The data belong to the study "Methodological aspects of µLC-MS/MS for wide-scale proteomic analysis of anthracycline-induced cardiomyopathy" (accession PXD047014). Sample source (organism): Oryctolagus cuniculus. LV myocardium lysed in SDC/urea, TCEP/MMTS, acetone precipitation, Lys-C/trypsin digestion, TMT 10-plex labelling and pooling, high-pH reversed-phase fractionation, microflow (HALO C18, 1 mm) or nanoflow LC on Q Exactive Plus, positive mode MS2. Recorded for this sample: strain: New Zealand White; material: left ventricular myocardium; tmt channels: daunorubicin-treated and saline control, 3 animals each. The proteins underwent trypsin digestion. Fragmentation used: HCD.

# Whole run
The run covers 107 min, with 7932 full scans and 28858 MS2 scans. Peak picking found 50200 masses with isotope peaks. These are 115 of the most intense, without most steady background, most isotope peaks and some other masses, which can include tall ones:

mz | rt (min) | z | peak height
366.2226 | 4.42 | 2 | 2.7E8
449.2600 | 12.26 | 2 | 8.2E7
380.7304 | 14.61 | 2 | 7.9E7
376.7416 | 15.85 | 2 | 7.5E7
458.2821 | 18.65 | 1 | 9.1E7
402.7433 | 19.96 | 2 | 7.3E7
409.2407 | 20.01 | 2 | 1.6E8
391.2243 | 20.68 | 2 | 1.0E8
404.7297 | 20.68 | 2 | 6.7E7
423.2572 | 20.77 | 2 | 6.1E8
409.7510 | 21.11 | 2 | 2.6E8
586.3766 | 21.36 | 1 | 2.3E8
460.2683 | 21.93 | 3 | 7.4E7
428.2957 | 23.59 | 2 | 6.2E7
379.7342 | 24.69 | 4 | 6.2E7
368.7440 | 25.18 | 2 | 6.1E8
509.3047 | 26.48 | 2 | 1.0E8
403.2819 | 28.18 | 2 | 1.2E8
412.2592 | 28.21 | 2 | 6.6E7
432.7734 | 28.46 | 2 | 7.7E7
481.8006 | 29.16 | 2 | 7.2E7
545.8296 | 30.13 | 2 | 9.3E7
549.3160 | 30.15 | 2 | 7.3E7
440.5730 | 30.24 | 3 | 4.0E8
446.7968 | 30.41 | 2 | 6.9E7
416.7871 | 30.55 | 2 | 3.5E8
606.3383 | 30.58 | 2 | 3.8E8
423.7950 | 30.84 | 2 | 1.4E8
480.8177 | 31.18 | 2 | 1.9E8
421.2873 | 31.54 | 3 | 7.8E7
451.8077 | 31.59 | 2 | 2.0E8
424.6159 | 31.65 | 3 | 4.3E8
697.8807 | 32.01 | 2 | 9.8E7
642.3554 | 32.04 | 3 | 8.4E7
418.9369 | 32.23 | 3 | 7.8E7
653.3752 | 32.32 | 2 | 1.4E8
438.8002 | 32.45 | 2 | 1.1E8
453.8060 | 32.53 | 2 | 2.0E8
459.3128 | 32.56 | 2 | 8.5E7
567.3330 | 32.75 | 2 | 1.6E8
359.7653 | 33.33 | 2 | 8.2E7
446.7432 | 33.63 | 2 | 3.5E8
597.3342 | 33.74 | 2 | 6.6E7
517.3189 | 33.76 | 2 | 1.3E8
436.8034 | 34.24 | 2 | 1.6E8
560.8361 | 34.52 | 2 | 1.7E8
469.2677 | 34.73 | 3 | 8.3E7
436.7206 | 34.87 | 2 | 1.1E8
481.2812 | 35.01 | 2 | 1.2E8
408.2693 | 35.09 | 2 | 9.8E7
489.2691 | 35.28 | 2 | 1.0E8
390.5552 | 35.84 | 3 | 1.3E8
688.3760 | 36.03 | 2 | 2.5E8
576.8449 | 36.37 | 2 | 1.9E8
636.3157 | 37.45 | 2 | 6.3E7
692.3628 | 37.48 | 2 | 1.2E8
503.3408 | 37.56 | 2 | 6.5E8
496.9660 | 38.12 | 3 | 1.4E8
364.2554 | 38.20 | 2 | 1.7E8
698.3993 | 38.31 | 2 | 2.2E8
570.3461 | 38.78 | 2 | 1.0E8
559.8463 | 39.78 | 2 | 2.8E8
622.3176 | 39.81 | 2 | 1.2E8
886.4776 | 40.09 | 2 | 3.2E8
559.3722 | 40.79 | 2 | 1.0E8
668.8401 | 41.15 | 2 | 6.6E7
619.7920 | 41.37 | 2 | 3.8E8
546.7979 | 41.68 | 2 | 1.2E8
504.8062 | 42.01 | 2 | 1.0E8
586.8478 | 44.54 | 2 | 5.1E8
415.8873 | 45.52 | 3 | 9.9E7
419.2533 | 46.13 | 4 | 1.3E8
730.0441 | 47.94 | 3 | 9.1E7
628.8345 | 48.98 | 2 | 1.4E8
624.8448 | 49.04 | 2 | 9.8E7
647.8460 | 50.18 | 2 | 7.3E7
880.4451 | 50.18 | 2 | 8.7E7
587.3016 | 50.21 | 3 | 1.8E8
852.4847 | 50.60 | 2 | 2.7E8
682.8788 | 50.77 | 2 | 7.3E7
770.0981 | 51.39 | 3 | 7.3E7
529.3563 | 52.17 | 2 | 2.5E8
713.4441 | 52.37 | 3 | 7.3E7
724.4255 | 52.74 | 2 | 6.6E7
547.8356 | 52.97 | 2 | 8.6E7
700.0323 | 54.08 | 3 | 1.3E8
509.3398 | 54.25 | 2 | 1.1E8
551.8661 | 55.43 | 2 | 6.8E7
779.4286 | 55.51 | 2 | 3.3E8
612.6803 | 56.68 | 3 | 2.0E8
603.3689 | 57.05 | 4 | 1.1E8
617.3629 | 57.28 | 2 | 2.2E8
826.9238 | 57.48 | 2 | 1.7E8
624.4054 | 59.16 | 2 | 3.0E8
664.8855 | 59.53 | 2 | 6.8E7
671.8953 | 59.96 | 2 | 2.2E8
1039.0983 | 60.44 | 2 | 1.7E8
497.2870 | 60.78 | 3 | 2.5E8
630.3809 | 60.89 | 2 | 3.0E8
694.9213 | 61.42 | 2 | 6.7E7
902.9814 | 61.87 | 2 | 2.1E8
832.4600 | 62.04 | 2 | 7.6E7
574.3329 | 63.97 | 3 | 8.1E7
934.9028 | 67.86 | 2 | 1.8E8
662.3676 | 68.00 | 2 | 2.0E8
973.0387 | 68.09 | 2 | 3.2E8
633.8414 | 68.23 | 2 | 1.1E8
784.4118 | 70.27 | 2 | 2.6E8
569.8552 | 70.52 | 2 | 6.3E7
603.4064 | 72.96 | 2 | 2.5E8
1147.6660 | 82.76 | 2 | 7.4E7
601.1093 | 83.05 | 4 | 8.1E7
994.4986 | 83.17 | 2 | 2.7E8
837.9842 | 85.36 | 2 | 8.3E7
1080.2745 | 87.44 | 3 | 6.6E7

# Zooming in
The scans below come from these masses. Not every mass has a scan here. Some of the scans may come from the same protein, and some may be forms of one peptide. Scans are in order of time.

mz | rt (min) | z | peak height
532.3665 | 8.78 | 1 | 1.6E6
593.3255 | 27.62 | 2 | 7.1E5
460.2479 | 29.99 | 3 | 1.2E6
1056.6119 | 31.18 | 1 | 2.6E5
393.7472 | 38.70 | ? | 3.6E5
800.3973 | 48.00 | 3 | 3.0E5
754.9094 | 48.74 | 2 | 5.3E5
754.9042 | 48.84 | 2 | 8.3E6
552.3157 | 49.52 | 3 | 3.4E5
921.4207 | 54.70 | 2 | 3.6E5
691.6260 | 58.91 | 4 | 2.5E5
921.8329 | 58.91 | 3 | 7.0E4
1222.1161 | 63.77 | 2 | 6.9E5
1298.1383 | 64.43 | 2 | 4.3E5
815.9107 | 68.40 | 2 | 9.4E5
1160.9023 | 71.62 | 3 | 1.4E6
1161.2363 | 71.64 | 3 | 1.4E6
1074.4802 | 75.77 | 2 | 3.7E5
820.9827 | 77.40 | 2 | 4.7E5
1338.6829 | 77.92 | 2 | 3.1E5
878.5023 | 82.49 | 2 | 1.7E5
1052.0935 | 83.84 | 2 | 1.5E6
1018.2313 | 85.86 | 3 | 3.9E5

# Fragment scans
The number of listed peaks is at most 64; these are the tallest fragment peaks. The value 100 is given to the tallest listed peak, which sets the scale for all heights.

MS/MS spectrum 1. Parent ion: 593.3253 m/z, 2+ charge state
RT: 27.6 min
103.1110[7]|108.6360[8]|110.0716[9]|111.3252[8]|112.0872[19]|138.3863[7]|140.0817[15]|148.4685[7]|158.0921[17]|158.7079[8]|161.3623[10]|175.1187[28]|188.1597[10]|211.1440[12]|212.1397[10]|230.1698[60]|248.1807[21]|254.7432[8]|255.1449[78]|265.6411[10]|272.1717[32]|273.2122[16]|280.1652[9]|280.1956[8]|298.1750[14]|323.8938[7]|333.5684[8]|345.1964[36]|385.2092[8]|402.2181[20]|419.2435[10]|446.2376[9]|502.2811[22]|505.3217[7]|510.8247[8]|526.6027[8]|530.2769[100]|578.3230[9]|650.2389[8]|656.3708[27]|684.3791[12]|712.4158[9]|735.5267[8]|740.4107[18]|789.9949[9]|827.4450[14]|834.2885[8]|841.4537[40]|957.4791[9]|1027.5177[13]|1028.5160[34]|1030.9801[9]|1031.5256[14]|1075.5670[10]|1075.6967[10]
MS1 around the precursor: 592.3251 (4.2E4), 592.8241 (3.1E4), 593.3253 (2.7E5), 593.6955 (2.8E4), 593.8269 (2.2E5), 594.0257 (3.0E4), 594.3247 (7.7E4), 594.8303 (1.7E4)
Peak labels: y1 +R at 175.1187, y2 +P at 272.1717, y4 +SS at 446.2376, y5++ +L at 280.1652, y6 +P at 656.3708, y8 +GQ at 841.4537, b1 +(tmt)-D at 345.1964, b2 +G at 402.2181, b3 +Q at 530.2769, b5 +PL at 740.4107, b6 +S at 827.4450, y1-NH3 at 158.0921, y2-NH3 at 255.1449, a3 at 502.2811, a5 at 712.4158, int. PL at 211.1440, int. PLS at 298.1750, int. PLSS at 385.2092, Imm-R-NH3 at 112.0872, tag ion at 230.1698
Proposed sequence: (tmt)-DGQPLSSPR
Conf.: near certain, 99%
Not ruled out: n/a

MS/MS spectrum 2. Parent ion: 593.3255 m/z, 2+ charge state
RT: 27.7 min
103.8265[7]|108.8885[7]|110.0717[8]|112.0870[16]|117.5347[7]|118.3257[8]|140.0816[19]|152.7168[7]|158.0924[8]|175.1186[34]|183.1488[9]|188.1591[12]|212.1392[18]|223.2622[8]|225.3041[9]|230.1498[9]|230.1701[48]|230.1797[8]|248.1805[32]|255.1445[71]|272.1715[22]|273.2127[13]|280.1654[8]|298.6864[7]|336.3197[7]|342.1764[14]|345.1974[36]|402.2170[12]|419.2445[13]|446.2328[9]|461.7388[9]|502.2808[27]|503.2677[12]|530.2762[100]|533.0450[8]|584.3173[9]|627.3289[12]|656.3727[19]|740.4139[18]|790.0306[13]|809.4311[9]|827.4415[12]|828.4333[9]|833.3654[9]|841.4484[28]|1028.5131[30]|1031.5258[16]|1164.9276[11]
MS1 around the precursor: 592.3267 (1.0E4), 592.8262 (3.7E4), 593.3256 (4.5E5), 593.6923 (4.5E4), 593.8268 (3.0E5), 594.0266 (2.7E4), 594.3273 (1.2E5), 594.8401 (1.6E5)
Same precursor as scan 1 and at about the same time. The peaks in common include scan 1's b5, b6, y1, y2, y4, y5++, y6 and y8.
Peak labels: y1 +R at 175.1186, y2 +P at 272.1715, y4 +SS at 446.2328, y5++ +L at 280.1654, y6 +P at 656.3727, y8 +GQ at 841.4484, b1 +(tmt)-D at 345.1974, b2 +G at 402.2170, b3 +Q at 530.2762, b4 +P at 627.3289, b5 +L at 740.4139, b6 +S at 827.4415, y1-NH3 at 158.0924, y2-NH3 at 255.1445, y3-NH3 at 342.1764, b6-H2O at 809.4311, a3 at 502.2808, precursor-H2O++ at 584.3173, Imm-R-NH3 at 112.0870, tag ion at 230.1701
Proposed sequence: (tmt)-DGQPLSSPR
Conf.: near certain, 99%
Not ruled out: n/a

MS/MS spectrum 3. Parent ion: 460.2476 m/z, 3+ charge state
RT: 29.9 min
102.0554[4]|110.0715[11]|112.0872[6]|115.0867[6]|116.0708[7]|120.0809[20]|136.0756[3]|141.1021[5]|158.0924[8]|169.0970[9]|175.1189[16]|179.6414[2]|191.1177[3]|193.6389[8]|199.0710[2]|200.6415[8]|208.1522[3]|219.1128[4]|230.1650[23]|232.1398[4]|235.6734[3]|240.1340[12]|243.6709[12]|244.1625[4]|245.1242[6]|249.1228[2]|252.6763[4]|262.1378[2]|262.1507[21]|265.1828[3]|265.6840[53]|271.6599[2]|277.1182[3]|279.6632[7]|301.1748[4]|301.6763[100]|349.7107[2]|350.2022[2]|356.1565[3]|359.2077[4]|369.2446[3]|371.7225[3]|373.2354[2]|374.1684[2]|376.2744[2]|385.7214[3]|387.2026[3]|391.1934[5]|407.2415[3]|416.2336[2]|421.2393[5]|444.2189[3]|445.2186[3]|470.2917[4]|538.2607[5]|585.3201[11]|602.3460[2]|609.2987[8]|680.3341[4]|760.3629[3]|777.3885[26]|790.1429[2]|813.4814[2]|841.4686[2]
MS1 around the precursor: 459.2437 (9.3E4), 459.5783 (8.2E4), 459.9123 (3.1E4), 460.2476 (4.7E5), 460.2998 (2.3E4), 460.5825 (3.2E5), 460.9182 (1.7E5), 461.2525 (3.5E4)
Peak labels: y1 +R at 175.1189, y2 +S at 262.1507, y3 +E at 391.1934, y4 +F at 538.2607, y5 +A at 609.2987, y6 +A at 680.3341, y7 +P at 777.3885, b1++ +(tmt)-R at 193.6389, b2++ +T at 244.1625, b3 +D at 602.3460, b3++ at 301.6763, b4++ +P at 350.2022, b5++ +A at 385.7214, b6 +A at 841.4686, b6++ at 421.2393, y1-NH3 at 158.0924, y2-NH3 at 245.1242, y3-NH3 at 374.1684, y7-NH3 at 760.3629, b2-NH3 at 470.2917, b3-NH3 at 585.3201, a6 at 813.4814, int. PA-CO at 141.1021, int. PA at 169.0970, int. AF-CO at 191.1177, int. AF at 219.1128, int. PAA at 240.1340, int. FE-CO at 249.1228, int. FE at 277.1182, int. PAAF at 387.2026, Imm-E at 102.0554, Imm-R-NH3 at 112.0872, Imm-F at 120.0809
Proposed sequence: (tmt)-RTDPAAFESR
Conf.: near certain, 99%
Not ruled out: n/a

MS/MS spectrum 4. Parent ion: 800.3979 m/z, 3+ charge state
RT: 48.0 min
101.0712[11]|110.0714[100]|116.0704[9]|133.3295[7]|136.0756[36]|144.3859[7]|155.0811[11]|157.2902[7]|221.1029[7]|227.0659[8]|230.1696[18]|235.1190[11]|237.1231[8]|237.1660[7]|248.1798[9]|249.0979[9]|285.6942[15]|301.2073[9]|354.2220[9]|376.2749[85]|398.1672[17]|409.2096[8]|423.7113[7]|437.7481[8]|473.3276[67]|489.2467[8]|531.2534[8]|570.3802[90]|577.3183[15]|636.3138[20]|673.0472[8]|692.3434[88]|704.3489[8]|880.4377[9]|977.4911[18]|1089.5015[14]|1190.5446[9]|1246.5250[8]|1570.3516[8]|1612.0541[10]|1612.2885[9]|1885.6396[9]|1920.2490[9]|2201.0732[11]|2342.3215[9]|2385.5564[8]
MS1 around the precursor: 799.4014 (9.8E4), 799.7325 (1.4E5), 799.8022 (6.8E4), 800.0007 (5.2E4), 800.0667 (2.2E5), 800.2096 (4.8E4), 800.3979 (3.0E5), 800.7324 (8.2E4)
Peak labels: no ion series assigned
Proposed sequence: no confident match

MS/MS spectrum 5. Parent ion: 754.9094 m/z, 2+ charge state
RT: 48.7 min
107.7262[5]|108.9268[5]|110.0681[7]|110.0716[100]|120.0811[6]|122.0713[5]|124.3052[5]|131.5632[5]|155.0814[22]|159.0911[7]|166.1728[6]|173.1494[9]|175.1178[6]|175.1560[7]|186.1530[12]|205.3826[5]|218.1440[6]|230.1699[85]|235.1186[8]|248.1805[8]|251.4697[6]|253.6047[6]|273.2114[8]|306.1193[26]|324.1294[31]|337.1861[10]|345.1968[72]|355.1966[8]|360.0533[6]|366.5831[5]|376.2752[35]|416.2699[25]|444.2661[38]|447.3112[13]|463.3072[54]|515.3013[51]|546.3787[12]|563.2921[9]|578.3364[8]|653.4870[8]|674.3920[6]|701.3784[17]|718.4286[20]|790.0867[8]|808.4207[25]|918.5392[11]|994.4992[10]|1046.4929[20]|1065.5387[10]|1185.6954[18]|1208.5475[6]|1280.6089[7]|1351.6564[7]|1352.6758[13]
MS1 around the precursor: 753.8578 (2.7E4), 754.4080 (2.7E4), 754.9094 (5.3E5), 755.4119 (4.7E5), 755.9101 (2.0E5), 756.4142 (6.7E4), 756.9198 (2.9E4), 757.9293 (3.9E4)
Peak labels: y1 +K(tmt) at 376.2752, y2 +S at 463.3072, y3 +D at 578.3364, y5 +TE at 808.4207, y6 +W at 994.4992, y7 +A at 1065.5387, b1 +(tmt)-D at 345.1968, b2 +V at 444.2661, b3 +A at 515.3013, b4 +W at 701.3784, b7 +TED at 1046.4929, a2 at 416.2699, Imm-W at 159.0911, tag ion at 230.1699
Proposed sequence: (tmt)-DVAWTEDSK(tmt)
Conf.: very likely, 90%
Not ruled out: n/a

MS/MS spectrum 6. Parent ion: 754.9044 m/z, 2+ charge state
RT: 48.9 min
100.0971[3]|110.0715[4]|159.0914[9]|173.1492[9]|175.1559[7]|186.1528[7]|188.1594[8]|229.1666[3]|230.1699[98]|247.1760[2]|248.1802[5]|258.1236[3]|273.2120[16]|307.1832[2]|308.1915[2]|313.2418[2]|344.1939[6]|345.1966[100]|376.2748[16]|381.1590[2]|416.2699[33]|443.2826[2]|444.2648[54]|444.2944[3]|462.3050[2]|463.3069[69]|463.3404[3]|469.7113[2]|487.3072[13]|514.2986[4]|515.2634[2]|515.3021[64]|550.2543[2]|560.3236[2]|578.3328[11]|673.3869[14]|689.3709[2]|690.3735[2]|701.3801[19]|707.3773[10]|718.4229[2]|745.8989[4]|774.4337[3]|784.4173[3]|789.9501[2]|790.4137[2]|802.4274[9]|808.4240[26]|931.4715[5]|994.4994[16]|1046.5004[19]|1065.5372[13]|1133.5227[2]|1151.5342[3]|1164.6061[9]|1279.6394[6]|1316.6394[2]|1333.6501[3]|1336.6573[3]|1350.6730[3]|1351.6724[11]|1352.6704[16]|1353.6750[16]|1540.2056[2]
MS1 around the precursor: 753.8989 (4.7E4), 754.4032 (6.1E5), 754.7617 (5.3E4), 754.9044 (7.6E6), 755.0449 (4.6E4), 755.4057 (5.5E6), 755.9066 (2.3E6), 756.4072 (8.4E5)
Same precursor as scan 5 and at about the same time. Recurring here: scan 5's b4, b7, y1, y2, y3, y5, y6 and y7.
Peak labels: y1 +K(tmt) at 376.2748, y2 +S at 463.3069, y3 +D at 578.3328, y4 +E at 707.3773, y5 +T at 808.4240, y6 +W at 994.4994, y7 +A at 1065.5372, y8 +V at 1164.6061, b1 +(tmt)-D at 345.1966, b2 +V at 444.2648, b3 +A at 515.3021, b4 +W at 701.3801, b5 +T at 802.4274, b6 +E at 931.4715, b7 +D at 1046.5004, b8 +S at 1133.5227, y3-H2O at 560.3236, y4-H2O at 689.3709, y5-H2O at 790.4137, b5-H2O at 784.4173, a2 at 416.2699, a3 at 487.3072, a4 at 673.3869, a5 at 774.4337, precursor-H2O++ at 745.8989, int. AW at 258.1236, Imm-W at 159.0914, tag ion at 230.1699
Proposed sequence: (tmt)-DVAWTEDSK(tmt)
Conf.: near certain, 99%
Not ruled out: n/a

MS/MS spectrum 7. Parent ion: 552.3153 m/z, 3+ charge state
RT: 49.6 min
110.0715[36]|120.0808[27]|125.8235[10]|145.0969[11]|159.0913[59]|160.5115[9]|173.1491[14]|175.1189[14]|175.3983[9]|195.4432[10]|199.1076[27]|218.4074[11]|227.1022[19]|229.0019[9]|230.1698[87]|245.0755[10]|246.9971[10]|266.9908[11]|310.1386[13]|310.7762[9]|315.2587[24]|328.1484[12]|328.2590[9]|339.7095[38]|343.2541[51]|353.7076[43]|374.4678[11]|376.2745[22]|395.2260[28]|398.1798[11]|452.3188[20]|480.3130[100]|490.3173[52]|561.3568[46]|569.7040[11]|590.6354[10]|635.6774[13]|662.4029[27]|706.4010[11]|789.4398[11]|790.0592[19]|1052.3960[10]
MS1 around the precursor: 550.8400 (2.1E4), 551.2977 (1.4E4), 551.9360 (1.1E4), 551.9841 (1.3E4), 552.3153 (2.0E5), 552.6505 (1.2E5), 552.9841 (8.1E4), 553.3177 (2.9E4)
Peak labels: y1 +K(tmt) at 376.2745, y2 +N at 490.3173, y3 +A at 561.3568, y4 +T at 662.4029, b1 +(tmt)-L at 343.2541, b2 +H at 480.3130, b4 +PE at 706.4010, b4++ at 353.7076, b5-H2O at 789.4398, b5-H2O++ at 395.2260, a1 at 315.2587, a2 at 452.3188, int. PE-CO at 199.1076, int. PE at 227.1022, int. PET-H2O at 310.1386, int. PET at 328.1484, Imm-H at 110.0715, Imm-W at 159.0913, tag ion at 230.1698
Proposed sequence: (tmt)-LHPETWTANK(tmt)
Conf.: very likely, 95%
Not ruled out: n/a

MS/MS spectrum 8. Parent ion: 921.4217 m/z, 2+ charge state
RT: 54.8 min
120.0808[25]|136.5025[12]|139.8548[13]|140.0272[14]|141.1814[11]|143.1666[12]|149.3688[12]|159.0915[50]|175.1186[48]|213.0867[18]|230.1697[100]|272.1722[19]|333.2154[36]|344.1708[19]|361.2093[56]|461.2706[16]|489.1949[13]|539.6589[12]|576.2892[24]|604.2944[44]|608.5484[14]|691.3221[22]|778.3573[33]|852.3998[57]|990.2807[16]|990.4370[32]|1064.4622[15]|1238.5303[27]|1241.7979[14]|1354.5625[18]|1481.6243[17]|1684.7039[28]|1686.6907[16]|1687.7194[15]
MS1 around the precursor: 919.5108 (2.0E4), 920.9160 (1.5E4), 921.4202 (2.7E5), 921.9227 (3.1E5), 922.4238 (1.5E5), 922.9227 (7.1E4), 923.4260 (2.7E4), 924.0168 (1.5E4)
Peak labels: y1 +R at 175.1186, y4 +NTW at 576.2892, y6 +FE at 852.3998, y8 +PD at 1064.4622, y10 +SS at 1238.5303, b1 +(tmt)-M at 361.2093, b3 +QD at 604.2944, b4 +S at 691.3221, b5 +S at 778.3573, b7 +PD at 990.4370, b11 at 1481.6243, y2-NH3 at 344.1708, a1 at 333.2154, a2 at 461.2706, int. PD at 213.0867, int. PDFE at 489.1949, Imm-F at 120.0808, Imm-W at 159.0915, tag ion at 230.1697
Proposed sequence: (tmt)-MQDSSPDFENTWR
Conf.: near certain, 99%
Not ruled out: n/a

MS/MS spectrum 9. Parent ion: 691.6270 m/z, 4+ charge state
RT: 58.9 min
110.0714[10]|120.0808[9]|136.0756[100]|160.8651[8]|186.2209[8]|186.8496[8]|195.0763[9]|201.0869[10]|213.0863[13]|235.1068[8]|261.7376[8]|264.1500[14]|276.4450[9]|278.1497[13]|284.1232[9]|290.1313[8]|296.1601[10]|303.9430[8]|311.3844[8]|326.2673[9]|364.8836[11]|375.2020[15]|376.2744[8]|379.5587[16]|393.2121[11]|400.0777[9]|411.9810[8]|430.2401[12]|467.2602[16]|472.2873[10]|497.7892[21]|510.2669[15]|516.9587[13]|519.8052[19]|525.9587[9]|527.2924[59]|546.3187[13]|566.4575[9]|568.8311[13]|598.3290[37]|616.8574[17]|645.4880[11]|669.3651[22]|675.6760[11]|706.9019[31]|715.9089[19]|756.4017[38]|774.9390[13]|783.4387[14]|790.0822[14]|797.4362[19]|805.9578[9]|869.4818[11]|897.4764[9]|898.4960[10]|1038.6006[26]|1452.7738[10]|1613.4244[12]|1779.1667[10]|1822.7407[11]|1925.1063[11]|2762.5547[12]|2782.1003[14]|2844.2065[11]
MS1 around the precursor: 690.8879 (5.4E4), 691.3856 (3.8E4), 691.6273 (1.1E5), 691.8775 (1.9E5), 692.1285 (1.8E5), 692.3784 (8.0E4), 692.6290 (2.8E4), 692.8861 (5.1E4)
Peak labels: y4 at 430.2401, y5 +P at 527.2924, y5++ at 264.1500, y6 +A at 598.3290, y7 +A at 669.3651, y8 +S at 756.4017, y9 +L at 869.4818, b7 at 1038.6006, b7++ at 519.8052, b9++ +PP at 616.8574, b11++ +PT at 715.9089, b12++ +Y at 797.4362, b14++ +AE at 897.4764, y5-NH3 at 510.2669, b11-H2O++ at 706.9019, int. AE at 201.0869, int. YA at 235.1068, int. TPP-H2O at 278.1497, int. TPP at 296.1601, int. TPPP at 393.2121, Imm-H at 110.0714, Imm-F at 120.0808, Imm-Y at 136.0756
Proposed sequence: (tmt)-RPLGHFTPPPTYAETLSAAPPASR
Conf.: very likely, 90%
Not ruled out: n/a

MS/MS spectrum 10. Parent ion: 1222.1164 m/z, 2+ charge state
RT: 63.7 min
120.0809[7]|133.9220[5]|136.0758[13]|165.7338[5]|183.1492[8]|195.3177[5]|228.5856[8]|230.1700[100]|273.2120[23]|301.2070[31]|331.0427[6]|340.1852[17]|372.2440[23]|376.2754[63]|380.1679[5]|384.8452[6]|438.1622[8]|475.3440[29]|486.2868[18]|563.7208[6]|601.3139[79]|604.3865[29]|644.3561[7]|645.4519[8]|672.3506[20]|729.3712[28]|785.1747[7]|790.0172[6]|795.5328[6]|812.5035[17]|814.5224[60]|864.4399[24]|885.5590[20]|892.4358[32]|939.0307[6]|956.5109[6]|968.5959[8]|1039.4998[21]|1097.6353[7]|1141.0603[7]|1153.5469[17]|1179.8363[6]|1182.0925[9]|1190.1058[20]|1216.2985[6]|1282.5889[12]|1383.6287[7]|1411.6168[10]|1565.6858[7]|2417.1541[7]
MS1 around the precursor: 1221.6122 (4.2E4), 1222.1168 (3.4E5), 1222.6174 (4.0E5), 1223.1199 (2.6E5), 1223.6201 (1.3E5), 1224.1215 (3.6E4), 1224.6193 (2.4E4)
Peak labels: y1 +K(tmt) at 376.2754, y2 +V at 475.3440, y3 +E at 604.3865, y5 +PI at 814.5224, y6 +A at 885.5590, b1 +(tmt)-A at 301.2070, b2 +A at 372.2440, b3 +N at 486.2868, b4 +D at 601.3139, b5 +A at 672.3506, b6 +G at 729.3712, b7 +Y at 892.4358, b8 +F at 1039.4998, b9 +N at 1153.5469, b10 +E at 1282.5889, y7-CH4SO at 968.5959, y8-CH4SO at 1097.6353, a1 at 273.2120, a5 at 644.3561, a7 at 864.4399, precursor-CH4SO++ at 1190.1058, int. PIE at 340.1852, Imm-F at 120.0809, Imm-Y at 136.0758, tag ion at 230.1700
Proposed sequence: (tmt)-AANDAGYFNEEM(ox)APIEVK(tmt)
Conf.: near certain, 99%
Not ruled out: n/a

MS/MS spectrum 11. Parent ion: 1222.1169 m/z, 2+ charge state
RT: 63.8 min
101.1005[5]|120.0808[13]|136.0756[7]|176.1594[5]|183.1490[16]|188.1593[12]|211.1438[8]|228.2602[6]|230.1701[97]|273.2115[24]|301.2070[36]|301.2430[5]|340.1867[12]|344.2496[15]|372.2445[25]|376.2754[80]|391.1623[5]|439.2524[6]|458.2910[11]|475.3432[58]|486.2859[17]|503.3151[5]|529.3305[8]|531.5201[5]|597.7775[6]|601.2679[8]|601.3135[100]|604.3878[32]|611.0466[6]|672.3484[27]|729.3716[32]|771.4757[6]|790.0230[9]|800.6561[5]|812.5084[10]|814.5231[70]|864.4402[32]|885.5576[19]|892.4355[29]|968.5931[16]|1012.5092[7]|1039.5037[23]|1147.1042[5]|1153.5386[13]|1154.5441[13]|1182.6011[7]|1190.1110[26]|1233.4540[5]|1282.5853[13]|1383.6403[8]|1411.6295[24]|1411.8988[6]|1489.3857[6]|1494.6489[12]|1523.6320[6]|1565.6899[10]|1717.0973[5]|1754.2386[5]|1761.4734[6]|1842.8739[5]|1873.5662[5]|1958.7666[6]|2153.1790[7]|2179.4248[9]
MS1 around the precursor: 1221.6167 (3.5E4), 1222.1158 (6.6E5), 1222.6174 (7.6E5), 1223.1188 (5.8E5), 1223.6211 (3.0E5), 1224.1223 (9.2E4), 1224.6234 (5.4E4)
The same precursor as scan 10 and at about the same time. The peaks in common include scan 10's b8, b9, b10, y1, y2, y3, y5 and y6.
Peak labels: y1 +K(tmt) at 376.2754, y2 +V at 475.3432, y3 +E at 604.3878, y5 +PI at 814.5231, y6 +A at 885.5576, b1 +(tmt)-A at 301.2070, b2 +A at 372.2445, b3 +N at 486.2859, b4 +D at 601.3135, b5 +A at 672.3484, b6 +G at 729.3716, b7 +Y at 892.4355, b8 +F at 1039.5037, b9 +N at 1153.5386, b10 +E at 1282.5853, b11 +E at 1411.6295, y7-CH4SO at 968.5931, a1 at 273.2115, a2 at 344.2496, a3 at 458.2910, a7 at 864.4402, a11 at 1383.6403, precursor-CH4SO++ at 1190.1110, int. PI-CO at 183.1490, int. PI at 211.1438, int. PIE at 340.1867, int. FNE at 391.1623, int. PIEV at 439.2524, Imm-F at 120.0808, Imm-Y at 136.0756, tag ion at 230.1701, b9 isotope at 1154.5441
Proposed sequence: (tmt)-AANDAGYFNEEM(ox)APIEVK(tmt)
Conf.: near certain, 99%
Not ruled out: n/a

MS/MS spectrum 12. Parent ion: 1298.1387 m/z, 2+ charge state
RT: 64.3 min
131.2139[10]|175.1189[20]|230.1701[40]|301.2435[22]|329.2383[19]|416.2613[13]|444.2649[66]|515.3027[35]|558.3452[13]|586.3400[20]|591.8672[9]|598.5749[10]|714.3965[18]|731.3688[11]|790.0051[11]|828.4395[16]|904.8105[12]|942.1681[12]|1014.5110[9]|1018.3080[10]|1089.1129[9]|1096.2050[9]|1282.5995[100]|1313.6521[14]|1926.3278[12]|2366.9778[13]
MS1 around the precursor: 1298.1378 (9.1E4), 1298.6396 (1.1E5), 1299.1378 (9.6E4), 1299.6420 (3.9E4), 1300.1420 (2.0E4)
Peak labels: y1 +R at 175.1189, y3 +QI at 416.2613, y6 +GEE at 731.3688, y12 at 1282.5995, b1 +(tmt)-V at 329.2383, b2 +D at 444.2649, b3 +A at 515.3027, b4 +A at 586.3400, b5 +Q at 714.3965, b6 +N at 828.4395, b7 +W at 1014.5110, a1 at 301.2435, a4 at 558.3452, tag ion at 230.1701
Proposed sequence: (tmt)-VDAAQNWLADPNGGPEGEEQIR
Conf.: near certain, 99%
Not ruled out: n/a

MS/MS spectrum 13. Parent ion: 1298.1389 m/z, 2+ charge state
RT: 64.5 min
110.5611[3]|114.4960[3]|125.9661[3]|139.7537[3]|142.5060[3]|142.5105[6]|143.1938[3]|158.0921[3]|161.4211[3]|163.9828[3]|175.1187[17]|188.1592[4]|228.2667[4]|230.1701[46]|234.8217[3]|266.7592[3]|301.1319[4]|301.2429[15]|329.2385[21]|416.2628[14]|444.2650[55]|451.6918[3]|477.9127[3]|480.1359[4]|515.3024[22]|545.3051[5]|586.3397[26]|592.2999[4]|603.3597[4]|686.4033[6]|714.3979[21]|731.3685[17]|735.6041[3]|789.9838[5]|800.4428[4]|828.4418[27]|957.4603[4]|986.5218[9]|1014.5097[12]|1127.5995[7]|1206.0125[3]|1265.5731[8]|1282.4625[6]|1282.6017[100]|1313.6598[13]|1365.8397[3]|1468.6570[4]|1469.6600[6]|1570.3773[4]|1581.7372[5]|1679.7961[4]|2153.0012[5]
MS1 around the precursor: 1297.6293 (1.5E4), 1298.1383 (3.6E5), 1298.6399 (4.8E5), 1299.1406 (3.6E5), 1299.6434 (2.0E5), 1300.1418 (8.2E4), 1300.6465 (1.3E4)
Same precursor as scan 12 and at about the same time. Shared peaks include that scan's b3, b4, b5, b6, y1, y3, y6 and y12.
Peak labels: y1 +R at 175.1187, y3 +QI at 416.2628, y4 +E at 545.3051, y6 +GE at 731.3685, y8 +PE at 957.4603, y12 at 1282.6017, y14 +AD at 1468.6570, y15 +L at 1581.7372, b1 +(tmt)-V at 329.2385, b2 +D at 444.2650, b3 +A at 515.3024, b4 +A at 586.3397, b5 +Q at 714.3979, b6 +N at 828.4418, b8 +WL at 1127.5995, b10 +AD at 1313.6598, y1-NH3 at 158.0921, y12-NH3 at 1265.5731, a1 at 301.2429, a5 at 686.4033, a6 at 800.4428, int. NW at 301.1319, tag ion at 230.1701, y14 isotope at 1469.6600
Proposed sequence: (tmt)-VDAAQNWLADPNGGPEGEEQIR
Conf.: near certain, 99%
Not ruled out: n/a

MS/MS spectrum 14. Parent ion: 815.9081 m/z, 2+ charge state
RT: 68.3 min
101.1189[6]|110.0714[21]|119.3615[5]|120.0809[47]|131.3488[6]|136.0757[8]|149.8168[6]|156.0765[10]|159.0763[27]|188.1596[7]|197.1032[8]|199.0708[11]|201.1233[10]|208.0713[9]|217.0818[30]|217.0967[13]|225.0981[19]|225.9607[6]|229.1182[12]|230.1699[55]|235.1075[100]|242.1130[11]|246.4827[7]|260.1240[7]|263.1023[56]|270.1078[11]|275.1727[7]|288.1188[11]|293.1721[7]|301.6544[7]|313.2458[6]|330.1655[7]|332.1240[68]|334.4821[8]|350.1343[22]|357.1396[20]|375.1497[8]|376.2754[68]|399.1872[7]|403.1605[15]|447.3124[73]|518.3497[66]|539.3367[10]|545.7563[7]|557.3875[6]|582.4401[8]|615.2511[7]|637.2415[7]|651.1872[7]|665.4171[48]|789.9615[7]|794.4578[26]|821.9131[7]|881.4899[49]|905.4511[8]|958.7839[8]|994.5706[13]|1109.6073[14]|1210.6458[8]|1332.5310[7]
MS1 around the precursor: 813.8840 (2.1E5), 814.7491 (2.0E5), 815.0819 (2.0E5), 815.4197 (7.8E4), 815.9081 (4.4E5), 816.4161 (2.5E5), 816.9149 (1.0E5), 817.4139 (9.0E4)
Peak labels: y1 +K(tmt) at 376.2754, y2 +A at 447.3124, y3 +A at 518.3497, y4 +F at 665.4171, y5 +E at 794.4578, y6 +S at 881.4899, y7 +L at 994.5706, y8 +D at 1109.6073, y9 +T at 1210.6458, b2 +DF at 263.1023, b3 +S at 350.1343, b6 +ATD at 637.2415, b3-H2O at 332.1240, b4-H2O at 403.1605, a2 at 235.1075, int. SA at 159.0763, int. TD-H2O at 199.0708, int. LS at 201.1233, int. TD at 217.0818, int. DL at 229.1182, int. SAT-H2O at 242.1130, int. SAT at 260.1240, int. ATD-H2O at 270.1078, int. ATD at 288.1188, int. TDL at 330.1655, int. SATD at 375.1497, Imm-F at 120.0809, tag ion at 230.1699
Proposed sequence: DFSATDLSEFAAK(tmt)
Conf.: very likely, 90%
Not ruled out: n/a

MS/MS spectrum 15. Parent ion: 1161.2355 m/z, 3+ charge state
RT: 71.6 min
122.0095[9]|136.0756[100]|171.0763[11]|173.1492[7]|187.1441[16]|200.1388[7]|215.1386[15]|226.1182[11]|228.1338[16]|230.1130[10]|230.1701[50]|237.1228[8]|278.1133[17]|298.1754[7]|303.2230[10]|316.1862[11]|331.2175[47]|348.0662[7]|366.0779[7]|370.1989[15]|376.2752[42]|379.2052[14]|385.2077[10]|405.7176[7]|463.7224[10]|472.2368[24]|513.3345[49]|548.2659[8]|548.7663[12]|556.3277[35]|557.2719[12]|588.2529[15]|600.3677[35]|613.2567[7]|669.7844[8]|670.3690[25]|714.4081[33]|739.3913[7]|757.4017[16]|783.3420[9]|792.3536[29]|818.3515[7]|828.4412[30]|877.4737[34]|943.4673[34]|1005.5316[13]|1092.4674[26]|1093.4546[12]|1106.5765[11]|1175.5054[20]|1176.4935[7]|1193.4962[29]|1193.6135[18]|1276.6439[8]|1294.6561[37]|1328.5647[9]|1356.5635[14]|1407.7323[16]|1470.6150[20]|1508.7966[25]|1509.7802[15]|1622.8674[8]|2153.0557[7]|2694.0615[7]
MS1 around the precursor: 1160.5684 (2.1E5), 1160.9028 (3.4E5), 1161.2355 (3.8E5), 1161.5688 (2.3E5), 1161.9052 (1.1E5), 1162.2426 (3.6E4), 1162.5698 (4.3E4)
Peak labels: y1 +K(tmt) at 376.2752, y2 +H at 513.3345, y3 +S at 600.3677, y4 +N at 714.4081, y5 +Y at 877.4737, y6 +Q at 1005.5316, y7 +T at 1106.5765, y8 +S at 1193.6135, y9 +T at 1294.6561, y10 +L at 1407.7323, y11 +T at 1508.7966, b1 +(tmt)-T at 331.2175, b3 +PQ at 556.3277, b4 +N at 670.3690, b5 +S at 757.4017, b6 +A at 828.4412, b7 +D at 943.4673, b8 +C(mmts) at 1092.4674, b10 +TY at 1356.5635, b11 +N at 1470.6150, y9-H2O at 1276.6439, b5-H2O at 739.3913, b9-H2O at 1175.5054, b9-NH3 at 1176.4935, a1 at 303.2230, int. TL-CO at 187.1441, int. NL-CO at 200.1388, int. TL at 215.1386, int. PQ at 226.1182, int. NL at 228.1338, int. TQ at 230.1130, int. YN at 278.1133, int. TLT-H2O at 298.1754, int. TLT at 316.1862, int. DC(mmts)T-H2O at 348.0662, int. DC(mmts)T at 366.0779, int. PQNSAD at 613.2567, Imm-Y at 136.0756, tag ion at 230.1701
Proposed sequence: (tmt)-TPQNSADC(mmts)TYNLSSTLTLTSTQYNSHK(tmt) with an M+2 precursor
Conf.: near certain, 99%
Not ruled out: n/a

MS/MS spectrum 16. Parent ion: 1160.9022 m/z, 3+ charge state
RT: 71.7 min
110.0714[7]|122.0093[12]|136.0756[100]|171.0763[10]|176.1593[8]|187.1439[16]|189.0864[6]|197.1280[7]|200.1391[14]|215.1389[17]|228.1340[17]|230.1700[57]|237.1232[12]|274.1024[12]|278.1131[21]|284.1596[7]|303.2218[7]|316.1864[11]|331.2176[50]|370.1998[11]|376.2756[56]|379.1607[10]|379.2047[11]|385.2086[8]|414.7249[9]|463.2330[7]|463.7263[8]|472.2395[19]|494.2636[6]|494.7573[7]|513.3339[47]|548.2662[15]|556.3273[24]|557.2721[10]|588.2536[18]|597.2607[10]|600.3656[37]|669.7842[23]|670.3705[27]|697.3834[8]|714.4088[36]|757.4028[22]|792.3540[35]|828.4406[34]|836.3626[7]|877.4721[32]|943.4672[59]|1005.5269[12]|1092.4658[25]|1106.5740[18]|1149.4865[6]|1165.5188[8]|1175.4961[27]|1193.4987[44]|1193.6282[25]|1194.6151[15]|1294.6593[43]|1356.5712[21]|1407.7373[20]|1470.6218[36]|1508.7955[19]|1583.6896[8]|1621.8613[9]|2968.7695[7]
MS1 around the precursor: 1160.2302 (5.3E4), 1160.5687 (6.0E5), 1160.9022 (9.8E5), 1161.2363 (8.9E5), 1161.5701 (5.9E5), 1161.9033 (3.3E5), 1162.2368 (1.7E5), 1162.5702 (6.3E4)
Peak labels: y1 +K(tmt) at 376.2756, y2 +H at 513.3339, y3 +S at 600.3656, y4 +N at 714.4088, y5 +Y at 877.4721, y6 +Q at 1005.5269, y7 +T at 1106.5740, y9 +TS at 1294.6593, y10 +L at 1407.7373, y11 +T at 1508.7955, y12 +L at 1621.8613, y19++ at 1194.6151, b1 +(tmt)-T at 331.2176, b3 +PQ at 556.3273, b4 +N at 670.3705, b5 +S at 757.4028, b6 +A at 828.4406, b7 +D at 943.4672, b8 +C(mmts) at 1092.4658, b9 +T at 1193.4987, b10 +Y at 1356.5712, b11 +N at 1470.6218, b12 +L at 1583.6896, y4-NH3 at 697.3834, y6-H2O++ at 494.2636, y6-NH3++ at 494.7573, b9-H2O at 1175.4961, a1 at 303.2218, a9 at 1165.5188, int. ST-H2O at 171.0763, int. TL-CO at 187.1439, int. ST at 189.0864, int. TL-H2O at 197.1280, int. NL-CO at 200.1391, int. TL at 215.1389, int. NL at 228.1340, int. SAD at 274.1024, int. YN at 278.1131, int. TLT at 316.1864, int. TYN at 379.1607, Imm-H at 110.0714, Imm-Y at 136.0756, tag ion at 230.1700
Proposed sequence: (tmt)-TPQNSADC(mmts)TYNLSSTLTLTSTQYNSHK(tmt) with an M+1 precursor
Conf.: near certain, 99%
Not ruled out: n/a

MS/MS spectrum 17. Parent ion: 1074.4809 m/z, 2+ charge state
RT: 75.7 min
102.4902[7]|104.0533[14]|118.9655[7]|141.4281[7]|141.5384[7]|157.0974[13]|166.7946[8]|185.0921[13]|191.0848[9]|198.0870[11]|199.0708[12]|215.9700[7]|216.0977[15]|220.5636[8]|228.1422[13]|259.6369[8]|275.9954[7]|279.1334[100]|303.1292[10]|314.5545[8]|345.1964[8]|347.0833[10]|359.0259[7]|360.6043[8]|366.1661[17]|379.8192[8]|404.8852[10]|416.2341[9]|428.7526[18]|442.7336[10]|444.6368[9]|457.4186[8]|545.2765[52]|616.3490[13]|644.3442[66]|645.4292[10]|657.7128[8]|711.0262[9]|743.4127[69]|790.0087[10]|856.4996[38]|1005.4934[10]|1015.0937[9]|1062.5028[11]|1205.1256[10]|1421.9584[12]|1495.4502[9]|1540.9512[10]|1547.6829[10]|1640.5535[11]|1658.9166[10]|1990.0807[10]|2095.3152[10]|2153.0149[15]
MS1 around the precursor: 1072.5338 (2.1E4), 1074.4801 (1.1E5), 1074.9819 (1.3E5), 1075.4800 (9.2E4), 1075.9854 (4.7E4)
Peak labels: y2 +PY at 279.1334, y3 +S at 366.1661, b1 +(tmt)-D at 345.1964, b2 +A at 416.2341, b3 +E at 545.2765, b4 +V at 644.3442, b5 +V at 743.4127, b6 +L at 856.4996, b7 +C(mmts) at 1005.4934, a4 at 616.3490, int. SP-CO at 157.0974, int. SP at 185.0921, int. SQ-H2O at 198.0870, int. SQ at 216.0977, int. SQS at 303.1292, Imm-M at 104.0533
Proposed sequence: (tmt)-DAEVVLC(mmts)GGTESMSQSPY
Conf.: near certain, 99%
Not ruled out: n/a

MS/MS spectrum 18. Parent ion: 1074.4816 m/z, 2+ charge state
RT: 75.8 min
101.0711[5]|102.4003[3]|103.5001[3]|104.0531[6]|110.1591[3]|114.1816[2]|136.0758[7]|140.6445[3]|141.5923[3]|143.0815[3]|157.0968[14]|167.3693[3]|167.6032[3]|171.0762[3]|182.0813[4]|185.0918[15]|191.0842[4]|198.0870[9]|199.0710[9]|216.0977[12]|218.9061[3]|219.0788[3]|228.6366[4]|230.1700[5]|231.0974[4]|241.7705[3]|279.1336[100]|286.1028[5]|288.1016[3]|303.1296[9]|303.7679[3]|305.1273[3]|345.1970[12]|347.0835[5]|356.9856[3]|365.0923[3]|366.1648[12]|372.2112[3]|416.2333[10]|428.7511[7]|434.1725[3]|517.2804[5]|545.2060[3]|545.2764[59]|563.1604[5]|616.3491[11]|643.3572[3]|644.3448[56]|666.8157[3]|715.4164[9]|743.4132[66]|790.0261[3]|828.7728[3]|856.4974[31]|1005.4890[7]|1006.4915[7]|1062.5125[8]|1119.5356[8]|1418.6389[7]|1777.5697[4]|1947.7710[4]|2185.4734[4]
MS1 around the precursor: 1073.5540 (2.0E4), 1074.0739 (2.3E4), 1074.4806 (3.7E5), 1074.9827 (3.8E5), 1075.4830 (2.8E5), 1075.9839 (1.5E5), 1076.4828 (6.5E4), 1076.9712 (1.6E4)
Same precursor as scan 17 and at about the same time. Shared peaks include that scan's b2, b3, b4, b5, b6, b7, y2 and y3.
Peak labels: y1 +Y at 182.0813, y2 +P at 279.1336, y3 +S at 366.1648, b1 +(tmt)-D at 345.1970, b2 +A at 416.2333, b3 +E at 545.2764, b4 +V at 644.3448, b5 +V at 743.4132, b6 +L at 856.4974, b7 +C(mmts) at 1005.4890, b8 +G at 1062.5125, b9 +G at 1119.5356, b12-H2O at 1418.6389, a3 at 517.2804, a4 at 616.3491, a5 at 715.4164, int. SP-CO at 157.0968, int. SP at 185.0918, int. SM-CO at 191.0842, int. SQ-H2O at 198.0870, int. SQ at 216.0977, int. SM at 219.0788, int. TE at 231.0974, int. SQS at 303.1296, int. C(mmts)GGT at 365.0923, int. SMSQ at 434.1725, Imm-Q at 101.0711, Imm-M at 104.0531, Imm-Y at 136.0758, tag ion at 230.1700, b7 isotope at 1006.4915
Proposed sequence: (tmt)-DAEVVLC(mmts)GGTESMSQSPY
Conf.: near certain, 99%
Not ruled out: n/a

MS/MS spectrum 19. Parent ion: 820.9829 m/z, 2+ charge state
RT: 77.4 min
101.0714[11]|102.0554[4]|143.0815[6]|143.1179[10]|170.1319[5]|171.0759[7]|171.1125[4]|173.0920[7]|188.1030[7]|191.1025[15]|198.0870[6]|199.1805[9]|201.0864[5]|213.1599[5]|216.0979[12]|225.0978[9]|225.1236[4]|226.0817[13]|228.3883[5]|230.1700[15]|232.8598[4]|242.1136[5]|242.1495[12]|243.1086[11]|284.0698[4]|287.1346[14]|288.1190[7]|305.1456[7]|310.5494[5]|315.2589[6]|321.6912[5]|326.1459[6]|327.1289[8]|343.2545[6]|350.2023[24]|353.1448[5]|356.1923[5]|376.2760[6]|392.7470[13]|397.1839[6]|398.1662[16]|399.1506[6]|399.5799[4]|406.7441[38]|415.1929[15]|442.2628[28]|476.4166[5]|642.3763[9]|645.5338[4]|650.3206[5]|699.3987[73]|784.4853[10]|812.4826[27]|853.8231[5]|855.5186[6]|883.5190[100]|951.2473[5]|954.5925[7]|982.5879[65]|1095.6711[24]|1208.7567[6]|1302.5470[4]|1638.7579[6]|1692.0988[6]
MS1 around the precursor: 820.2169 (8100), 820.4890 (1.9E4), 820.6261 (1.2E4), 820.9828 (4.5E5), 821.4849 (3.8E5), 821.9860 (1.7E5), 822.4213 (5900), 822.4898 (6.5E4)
Peak labels: y2 +TA at 191.1025, y3 +N at 305.1456, b1 +(tmt)-I at 343.2545, b5 at 642.3763, b6 +G at 699.3987, b7 +I at 812.4826, b8 +A at 883.5190, b9 +V at 982.5879, b10 +I at 1095.6711, b11 +I at 1208.7567, y2-H2O at 173.0920, y3-H2O at 287.1346, y3-NH3 at 288.1190, y4-H2O at 415.1929, a1 at 315.2589, a7 at 784.4853, a9 at 954.5925, int. GI-CO at 143.1179, int. GI at 171.1125, int. NT-CO at 188.1030, int. NT-H2O at 198.0870, int. VI at 213.1599, int. NT at 216.0979, int. IQ at 242.1495, int. QN at 243.1086, int. IQN at 356.1923, Imm-Q at 101.0714, tag ion at 230.1700
Proposed sequence: (tmt)-IGGGQGIAVIIQNTA
Conf.: near certain, 99%
Not ruled out: n/a

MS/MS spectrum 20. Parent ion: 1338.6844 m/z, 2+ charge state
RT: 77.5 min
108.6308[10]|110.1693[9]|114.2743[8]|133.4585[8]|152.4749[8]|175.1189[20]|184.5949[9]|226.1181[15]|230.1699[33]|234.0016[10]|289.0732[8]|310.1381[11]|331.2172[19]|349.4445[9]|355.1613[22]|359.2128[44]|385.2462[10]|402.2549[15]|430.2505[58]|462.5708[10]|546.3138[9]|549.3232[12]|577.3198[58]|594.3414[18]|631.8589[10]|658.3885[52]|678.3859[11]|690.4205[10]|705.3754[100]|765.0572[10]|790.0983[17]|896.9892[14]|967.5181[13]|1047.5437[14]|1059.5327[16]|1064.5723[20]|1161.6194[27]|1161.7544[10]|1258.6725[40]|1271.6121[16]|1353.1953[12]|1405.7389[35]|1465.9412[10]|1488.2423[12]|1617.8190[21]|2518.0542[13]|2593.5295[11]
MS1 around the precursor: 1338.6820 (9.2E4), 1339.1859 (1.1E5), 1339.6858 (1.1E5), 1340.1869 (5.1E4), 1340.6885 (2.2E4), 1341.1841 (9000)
Peak labels: y1 +R at 175.1189, y5 at 658.3885, y8 +PPD at 967.5181, y9 +P at 1064.5723, y10 +P at 1161.6194, y11 +P at 1258.6725, y12 +F at 1405.7389, y14 +PD at 1617.8190, b1 +(tmt)-E at 359.2128, b2 +A at 430.2505, b3 +F at 577.3198, b4 +Q at 705.3754, b7 +PQE at 1059.5327, b9 +PD at 1271.6121, y9-NH3 at 1047.5437, a1 at 331.2172, a2 at 402.2549, a3 at 549.3232, int. QP at 226.1181, int. PPD at 310.1381, int. PQE at 355.1613, tag ion at 230.1699
Proposed sequence: (tmt)-EAFQPQEPDFPPPPPDLEQLR
Conf.: near certain, 99%
Not ruled out: n/a

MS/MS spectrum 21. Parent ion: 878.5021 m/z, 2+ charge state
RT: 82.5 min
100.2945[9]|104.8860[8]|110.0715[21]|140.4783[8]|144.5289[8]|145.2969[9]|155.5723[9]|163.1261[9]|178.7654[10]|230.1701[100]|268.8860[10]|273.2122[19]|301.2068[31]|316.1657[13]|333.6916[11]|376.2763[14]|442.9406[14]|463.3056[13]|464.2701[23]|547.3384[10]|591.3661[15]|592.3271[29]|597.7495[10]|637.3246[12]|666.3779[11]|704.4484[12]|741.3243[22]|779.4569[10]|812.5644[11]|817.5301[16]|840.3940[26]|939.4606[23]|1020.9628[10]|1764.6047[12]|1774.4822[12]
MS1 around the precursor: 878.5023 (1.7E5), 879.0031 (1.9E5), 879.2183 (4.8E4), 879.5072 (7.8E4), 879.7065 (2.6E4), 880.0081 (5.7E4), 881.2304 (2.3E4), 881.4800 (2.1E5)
Peak labels: y1 +K(tmt) at 376.2763, y2 +S at 463.3056, y3 +Q at 591.3661, y4 +L at 704.4484, y5 +L at 817.5301, b1 +(tmt)-A at 301.2068, b2 +Y at 464.2701, b3 +Q at 592.3271, b4 +C(mmts) at 741.3243, b5 +V at 840.3940, b6 +V at 939.4606, a1 at 273.2122, tag ion at 230.1701
Proposed sequence: (tmt)-AYQC(mmts)VVLLQSK(tmt)
Conf.: near certain, 99%
Not ruled out: n/a

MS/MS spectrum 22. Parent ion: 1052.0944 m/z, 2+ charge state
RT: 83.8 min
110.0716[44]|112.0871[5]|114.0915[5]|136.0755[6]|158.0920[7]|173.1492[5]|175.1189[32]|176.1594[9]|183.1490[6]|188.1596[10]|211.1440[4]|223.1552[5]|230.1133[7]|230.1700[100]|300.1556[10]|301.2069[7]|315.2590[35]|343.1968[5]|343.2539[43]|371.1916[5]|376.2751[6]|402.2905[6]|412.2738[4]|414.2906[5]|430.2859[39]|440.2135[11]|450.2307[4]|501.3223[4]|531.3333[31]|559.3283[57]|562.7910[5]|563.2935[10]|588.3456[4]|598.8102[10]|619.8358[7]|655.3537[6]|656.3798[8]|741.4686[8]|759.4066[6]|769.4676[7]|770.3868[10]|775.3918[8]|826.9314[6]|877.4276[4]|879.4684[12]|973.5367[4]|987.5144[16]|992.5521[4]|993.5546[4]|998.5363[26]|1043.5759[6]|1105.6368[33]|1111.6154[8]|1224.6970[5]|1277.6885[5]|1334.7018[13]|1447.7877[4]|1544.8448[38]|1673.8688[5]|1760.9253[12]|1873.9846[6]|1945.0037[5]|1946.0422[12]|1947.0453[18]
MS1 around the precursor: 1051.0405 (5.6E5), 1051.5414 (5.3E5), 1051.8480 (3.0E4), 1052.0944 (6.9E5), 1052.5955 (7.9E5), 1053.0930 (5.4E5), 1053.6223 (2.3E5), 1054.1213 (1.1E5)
Peak labels: y1 +R at 175.1189, y5 at 588.3456, y8 +GAY at 879.4684, y9 +L at 992.5521, y10 +L at 1105.6368, y12 +GD at 1277.6885, y13 +G at 1334.7018, y14 +L at 1447.7877, y15 +P at 1544.8448, y16 +E at 1673.8688, y17 +S at 1760.9253, b1 +(tmt)-L at 343.2539, b2 +S at 430.2859, b3 +E at 559.3283, b4 +P at 656.3798, b5 +L at 769.4676, b8 +GGD at 998.5363, b9 +L at 1111.6154, b10 +L at 1224.6970, y1-NH3 at 158.0920, b2-H2O at 412.2738, a1 at 315.2590, a2 at 402.2905, a3 at 531.3333, a5 at 741.4686, precursor-NH3++ at 1043.5759, int. PL-CO at 183.1490, int. PL at 211.1440, int. TQ at 230.1133, int. TQL at 343.1968, int. PLGGD at 440.2135, Imm-R-NH3 at 112.0871, Imm-Y at 136.0755, tag ion at 230.1700, y9 isotope at 993.5546
Proposed sequence: (tmt)-LSEPLGGDLLGAYTQLAR
Conf.: very likely, 90%
Not ruled out: n/a

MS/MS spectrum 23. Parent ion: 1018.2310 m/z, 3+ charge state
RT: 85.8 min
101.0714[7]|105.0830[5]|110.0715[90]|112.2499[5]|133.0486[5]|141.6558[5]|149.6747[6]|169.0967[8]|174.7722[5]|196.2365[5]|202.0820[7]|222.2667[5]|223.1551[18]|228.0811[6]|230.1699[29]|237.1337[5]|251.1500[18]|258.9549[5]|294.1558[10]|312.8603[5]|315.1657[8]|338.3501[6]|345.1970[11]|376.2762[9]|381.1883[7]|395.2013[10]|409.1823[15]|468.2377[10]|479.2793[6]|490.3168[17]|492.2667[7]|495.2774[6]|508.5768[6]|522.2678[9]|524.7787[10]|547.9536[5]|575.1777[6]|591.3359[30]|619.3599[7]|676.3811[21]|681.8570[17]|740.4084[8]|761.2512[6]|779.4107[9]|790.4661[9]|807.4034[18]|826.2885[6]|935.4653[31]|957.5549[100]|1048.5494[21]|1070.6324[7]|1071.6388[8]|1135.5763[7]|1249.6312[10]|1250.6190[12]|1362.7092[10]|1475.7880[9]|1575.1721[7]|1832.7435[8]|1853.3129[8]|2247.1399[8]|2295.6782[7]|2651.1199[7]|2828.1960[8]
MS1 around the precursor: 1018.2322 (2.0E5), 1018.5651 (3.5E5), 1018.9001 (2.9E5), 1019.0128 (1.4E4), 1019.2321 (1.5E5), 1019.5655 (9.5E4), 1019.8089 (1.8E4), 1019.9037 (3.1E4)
Peak labels: y1 +K(tmt) at 376.2762, y2 +N at 490.3168, y3 +E at 619.3599, y4 +G at 676.3811, y7 +PAL at 957.5549, y7++ at 479.2793, y8 +L at 1070.6324, b1 +(tmt)-D at 345.1970, b2 +F at 492.2667, b3 +V at 591.3359, b5 +SE at 807.4034, b6 +Q at 935.4653, b7 +L at 1048.5494, b8 +S at 1135.5763, b9 +N at 1249.6312, b10 +L at 1362.7092, b11 +L at 1475.7880, a5 at 779.4107, int. PA at 169.0967, int. SN at 202.0820, int. HL-CO at 223.1551, int. VH at 237.1337, int. HL at 251.1500, int. GVH at 294.1558, int. LSN at 315.1657, int. N(deam)GVH at 409.1823, Imm-Q at 101.0714, Imm-H at 110.0715, tag ion at 230.1699, y8 isotope at 1071.6388
Proposed sequence: (tmt)-DFVSEQLSNLLVN(deam)GVHLPALGENK(tmt)
Conf.: very likely, 85%
Not ruled out: n/a

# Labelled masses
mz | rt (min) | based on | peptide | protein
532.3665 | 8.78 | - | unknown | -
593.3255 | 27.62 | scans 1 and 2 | (tmt)-DGQPLSSPR | PAPLN
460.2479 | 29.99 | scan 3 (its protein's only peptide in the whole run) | (tmt)-RTDPAAFESR | ATPAF1 (rests on one peptide)
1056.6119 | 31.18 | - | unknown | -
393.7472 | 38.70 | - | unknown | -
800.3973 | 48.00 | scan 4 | unknown | -
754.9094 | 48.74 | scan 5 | (tmt)-DVAWTEDSK(tmt) | WDR1
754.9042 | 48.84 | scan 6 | (tmt)-DVAWTEDSK(tmt) | WDR1
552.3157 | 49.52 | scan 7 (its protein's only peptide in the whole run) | (tmt)-LHPETWTANK(tmt) | NADH dehydrogenase [ubiquinone] 1 alpha subcomplex assembly factor 4 (A0A5F9DAU8) (rests on one peptide)
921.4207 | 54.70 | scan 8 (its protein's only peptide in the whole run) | (tmt)-MQDSSPDFENTWR | Ubiquinone biosynthesis protein (G1THF1) (rests on one peptide)
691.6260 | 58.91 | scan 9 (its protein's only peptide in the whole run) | (tmt)-RPLGHFTPPPTYAETLSAAPPASR | SYNPO (rests on one peptide)
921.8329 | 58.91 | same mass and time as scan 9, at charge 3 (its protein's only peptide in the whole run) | (tmt)-RPLGHFTPPPTYAETLSAAPPASR | SYNPO (rests on one peptide)
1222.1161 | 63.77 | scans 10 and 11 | (tmt)-AANDAGYFNEEM(ox)APIEVK(tmt) | ACAA2
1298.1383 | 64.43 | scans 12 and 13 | (tmt)-VDAAQNWLADPNGGPEGEEQIR | VCL
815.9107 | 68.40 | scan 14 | DFSATDLSEFAAK(tmt) | ACAA2
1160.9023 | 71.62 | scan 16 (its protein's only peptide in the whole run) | (tmt)-TPQNSADC(mmts)TYNLSSTLTLTSTQYNSHK(tmt) with an M+1 precursor | IgM light chain (A0A1Y1B9K3) (rests on one peptide)
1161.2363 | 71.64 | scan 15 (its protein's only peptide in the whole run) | (tmt)-TPQNSADC(mmts)TYNLSSTLTLTSTQYNSHK(tmt) with an M+2 precursor | IgM light chain (A0A1Y1B9K3) (rests on one peptide)
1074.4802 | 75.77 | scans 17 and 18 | (tmt)-DAEVVLC(mmts)GGTESMSQSPY | ACAA2
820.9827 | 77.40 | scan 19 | (tmt)-IGGGQGIAVIIQNTA | ACAA2
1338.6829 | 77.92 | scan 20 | (tmt)-EAFQPQEPDFPPPPPDLEQLR | VCL
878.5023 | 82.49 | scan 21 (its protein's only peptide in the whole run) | (tmt)-AYQC(mmts)VVLLQSK(tmt) | RARS1 (rests on one peptide)
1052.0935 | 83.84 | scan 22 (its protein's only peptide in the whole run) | (tmt)-LSEPLGGDLLGAYTQLAR | NIT1 (rests on one peptide)
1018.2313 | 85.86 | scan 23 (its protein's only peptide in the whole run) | (tmt)-DFVSEQLSNLLVN(deam)GVHLPALGENK(tmt) | RARS1 (rests on one peptide)

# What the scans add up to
- Scans 10, 11, 14, 17, 18 and 19: 4 peptides of Acetyl-CoA acyltransferase 2 (ACAA2, A0A5F9C1N1). These scans cover residues 26-38, 110-127, 192-209 and 383-397 of its 397 residues.
- Scans 12, 13 and 20: 2 peptides of Vinculin (VCL, A0A5F9D1N8). These scans cover residues 476-497 and 921-941 of its 1241 residues.
- Scans 21 and 23: 2 peptides of Arginine--tRNA ligase, cytoplasmic (RARS1, G1TA11). These scans cover residues 169-192 and 290-300 of its 660 residues.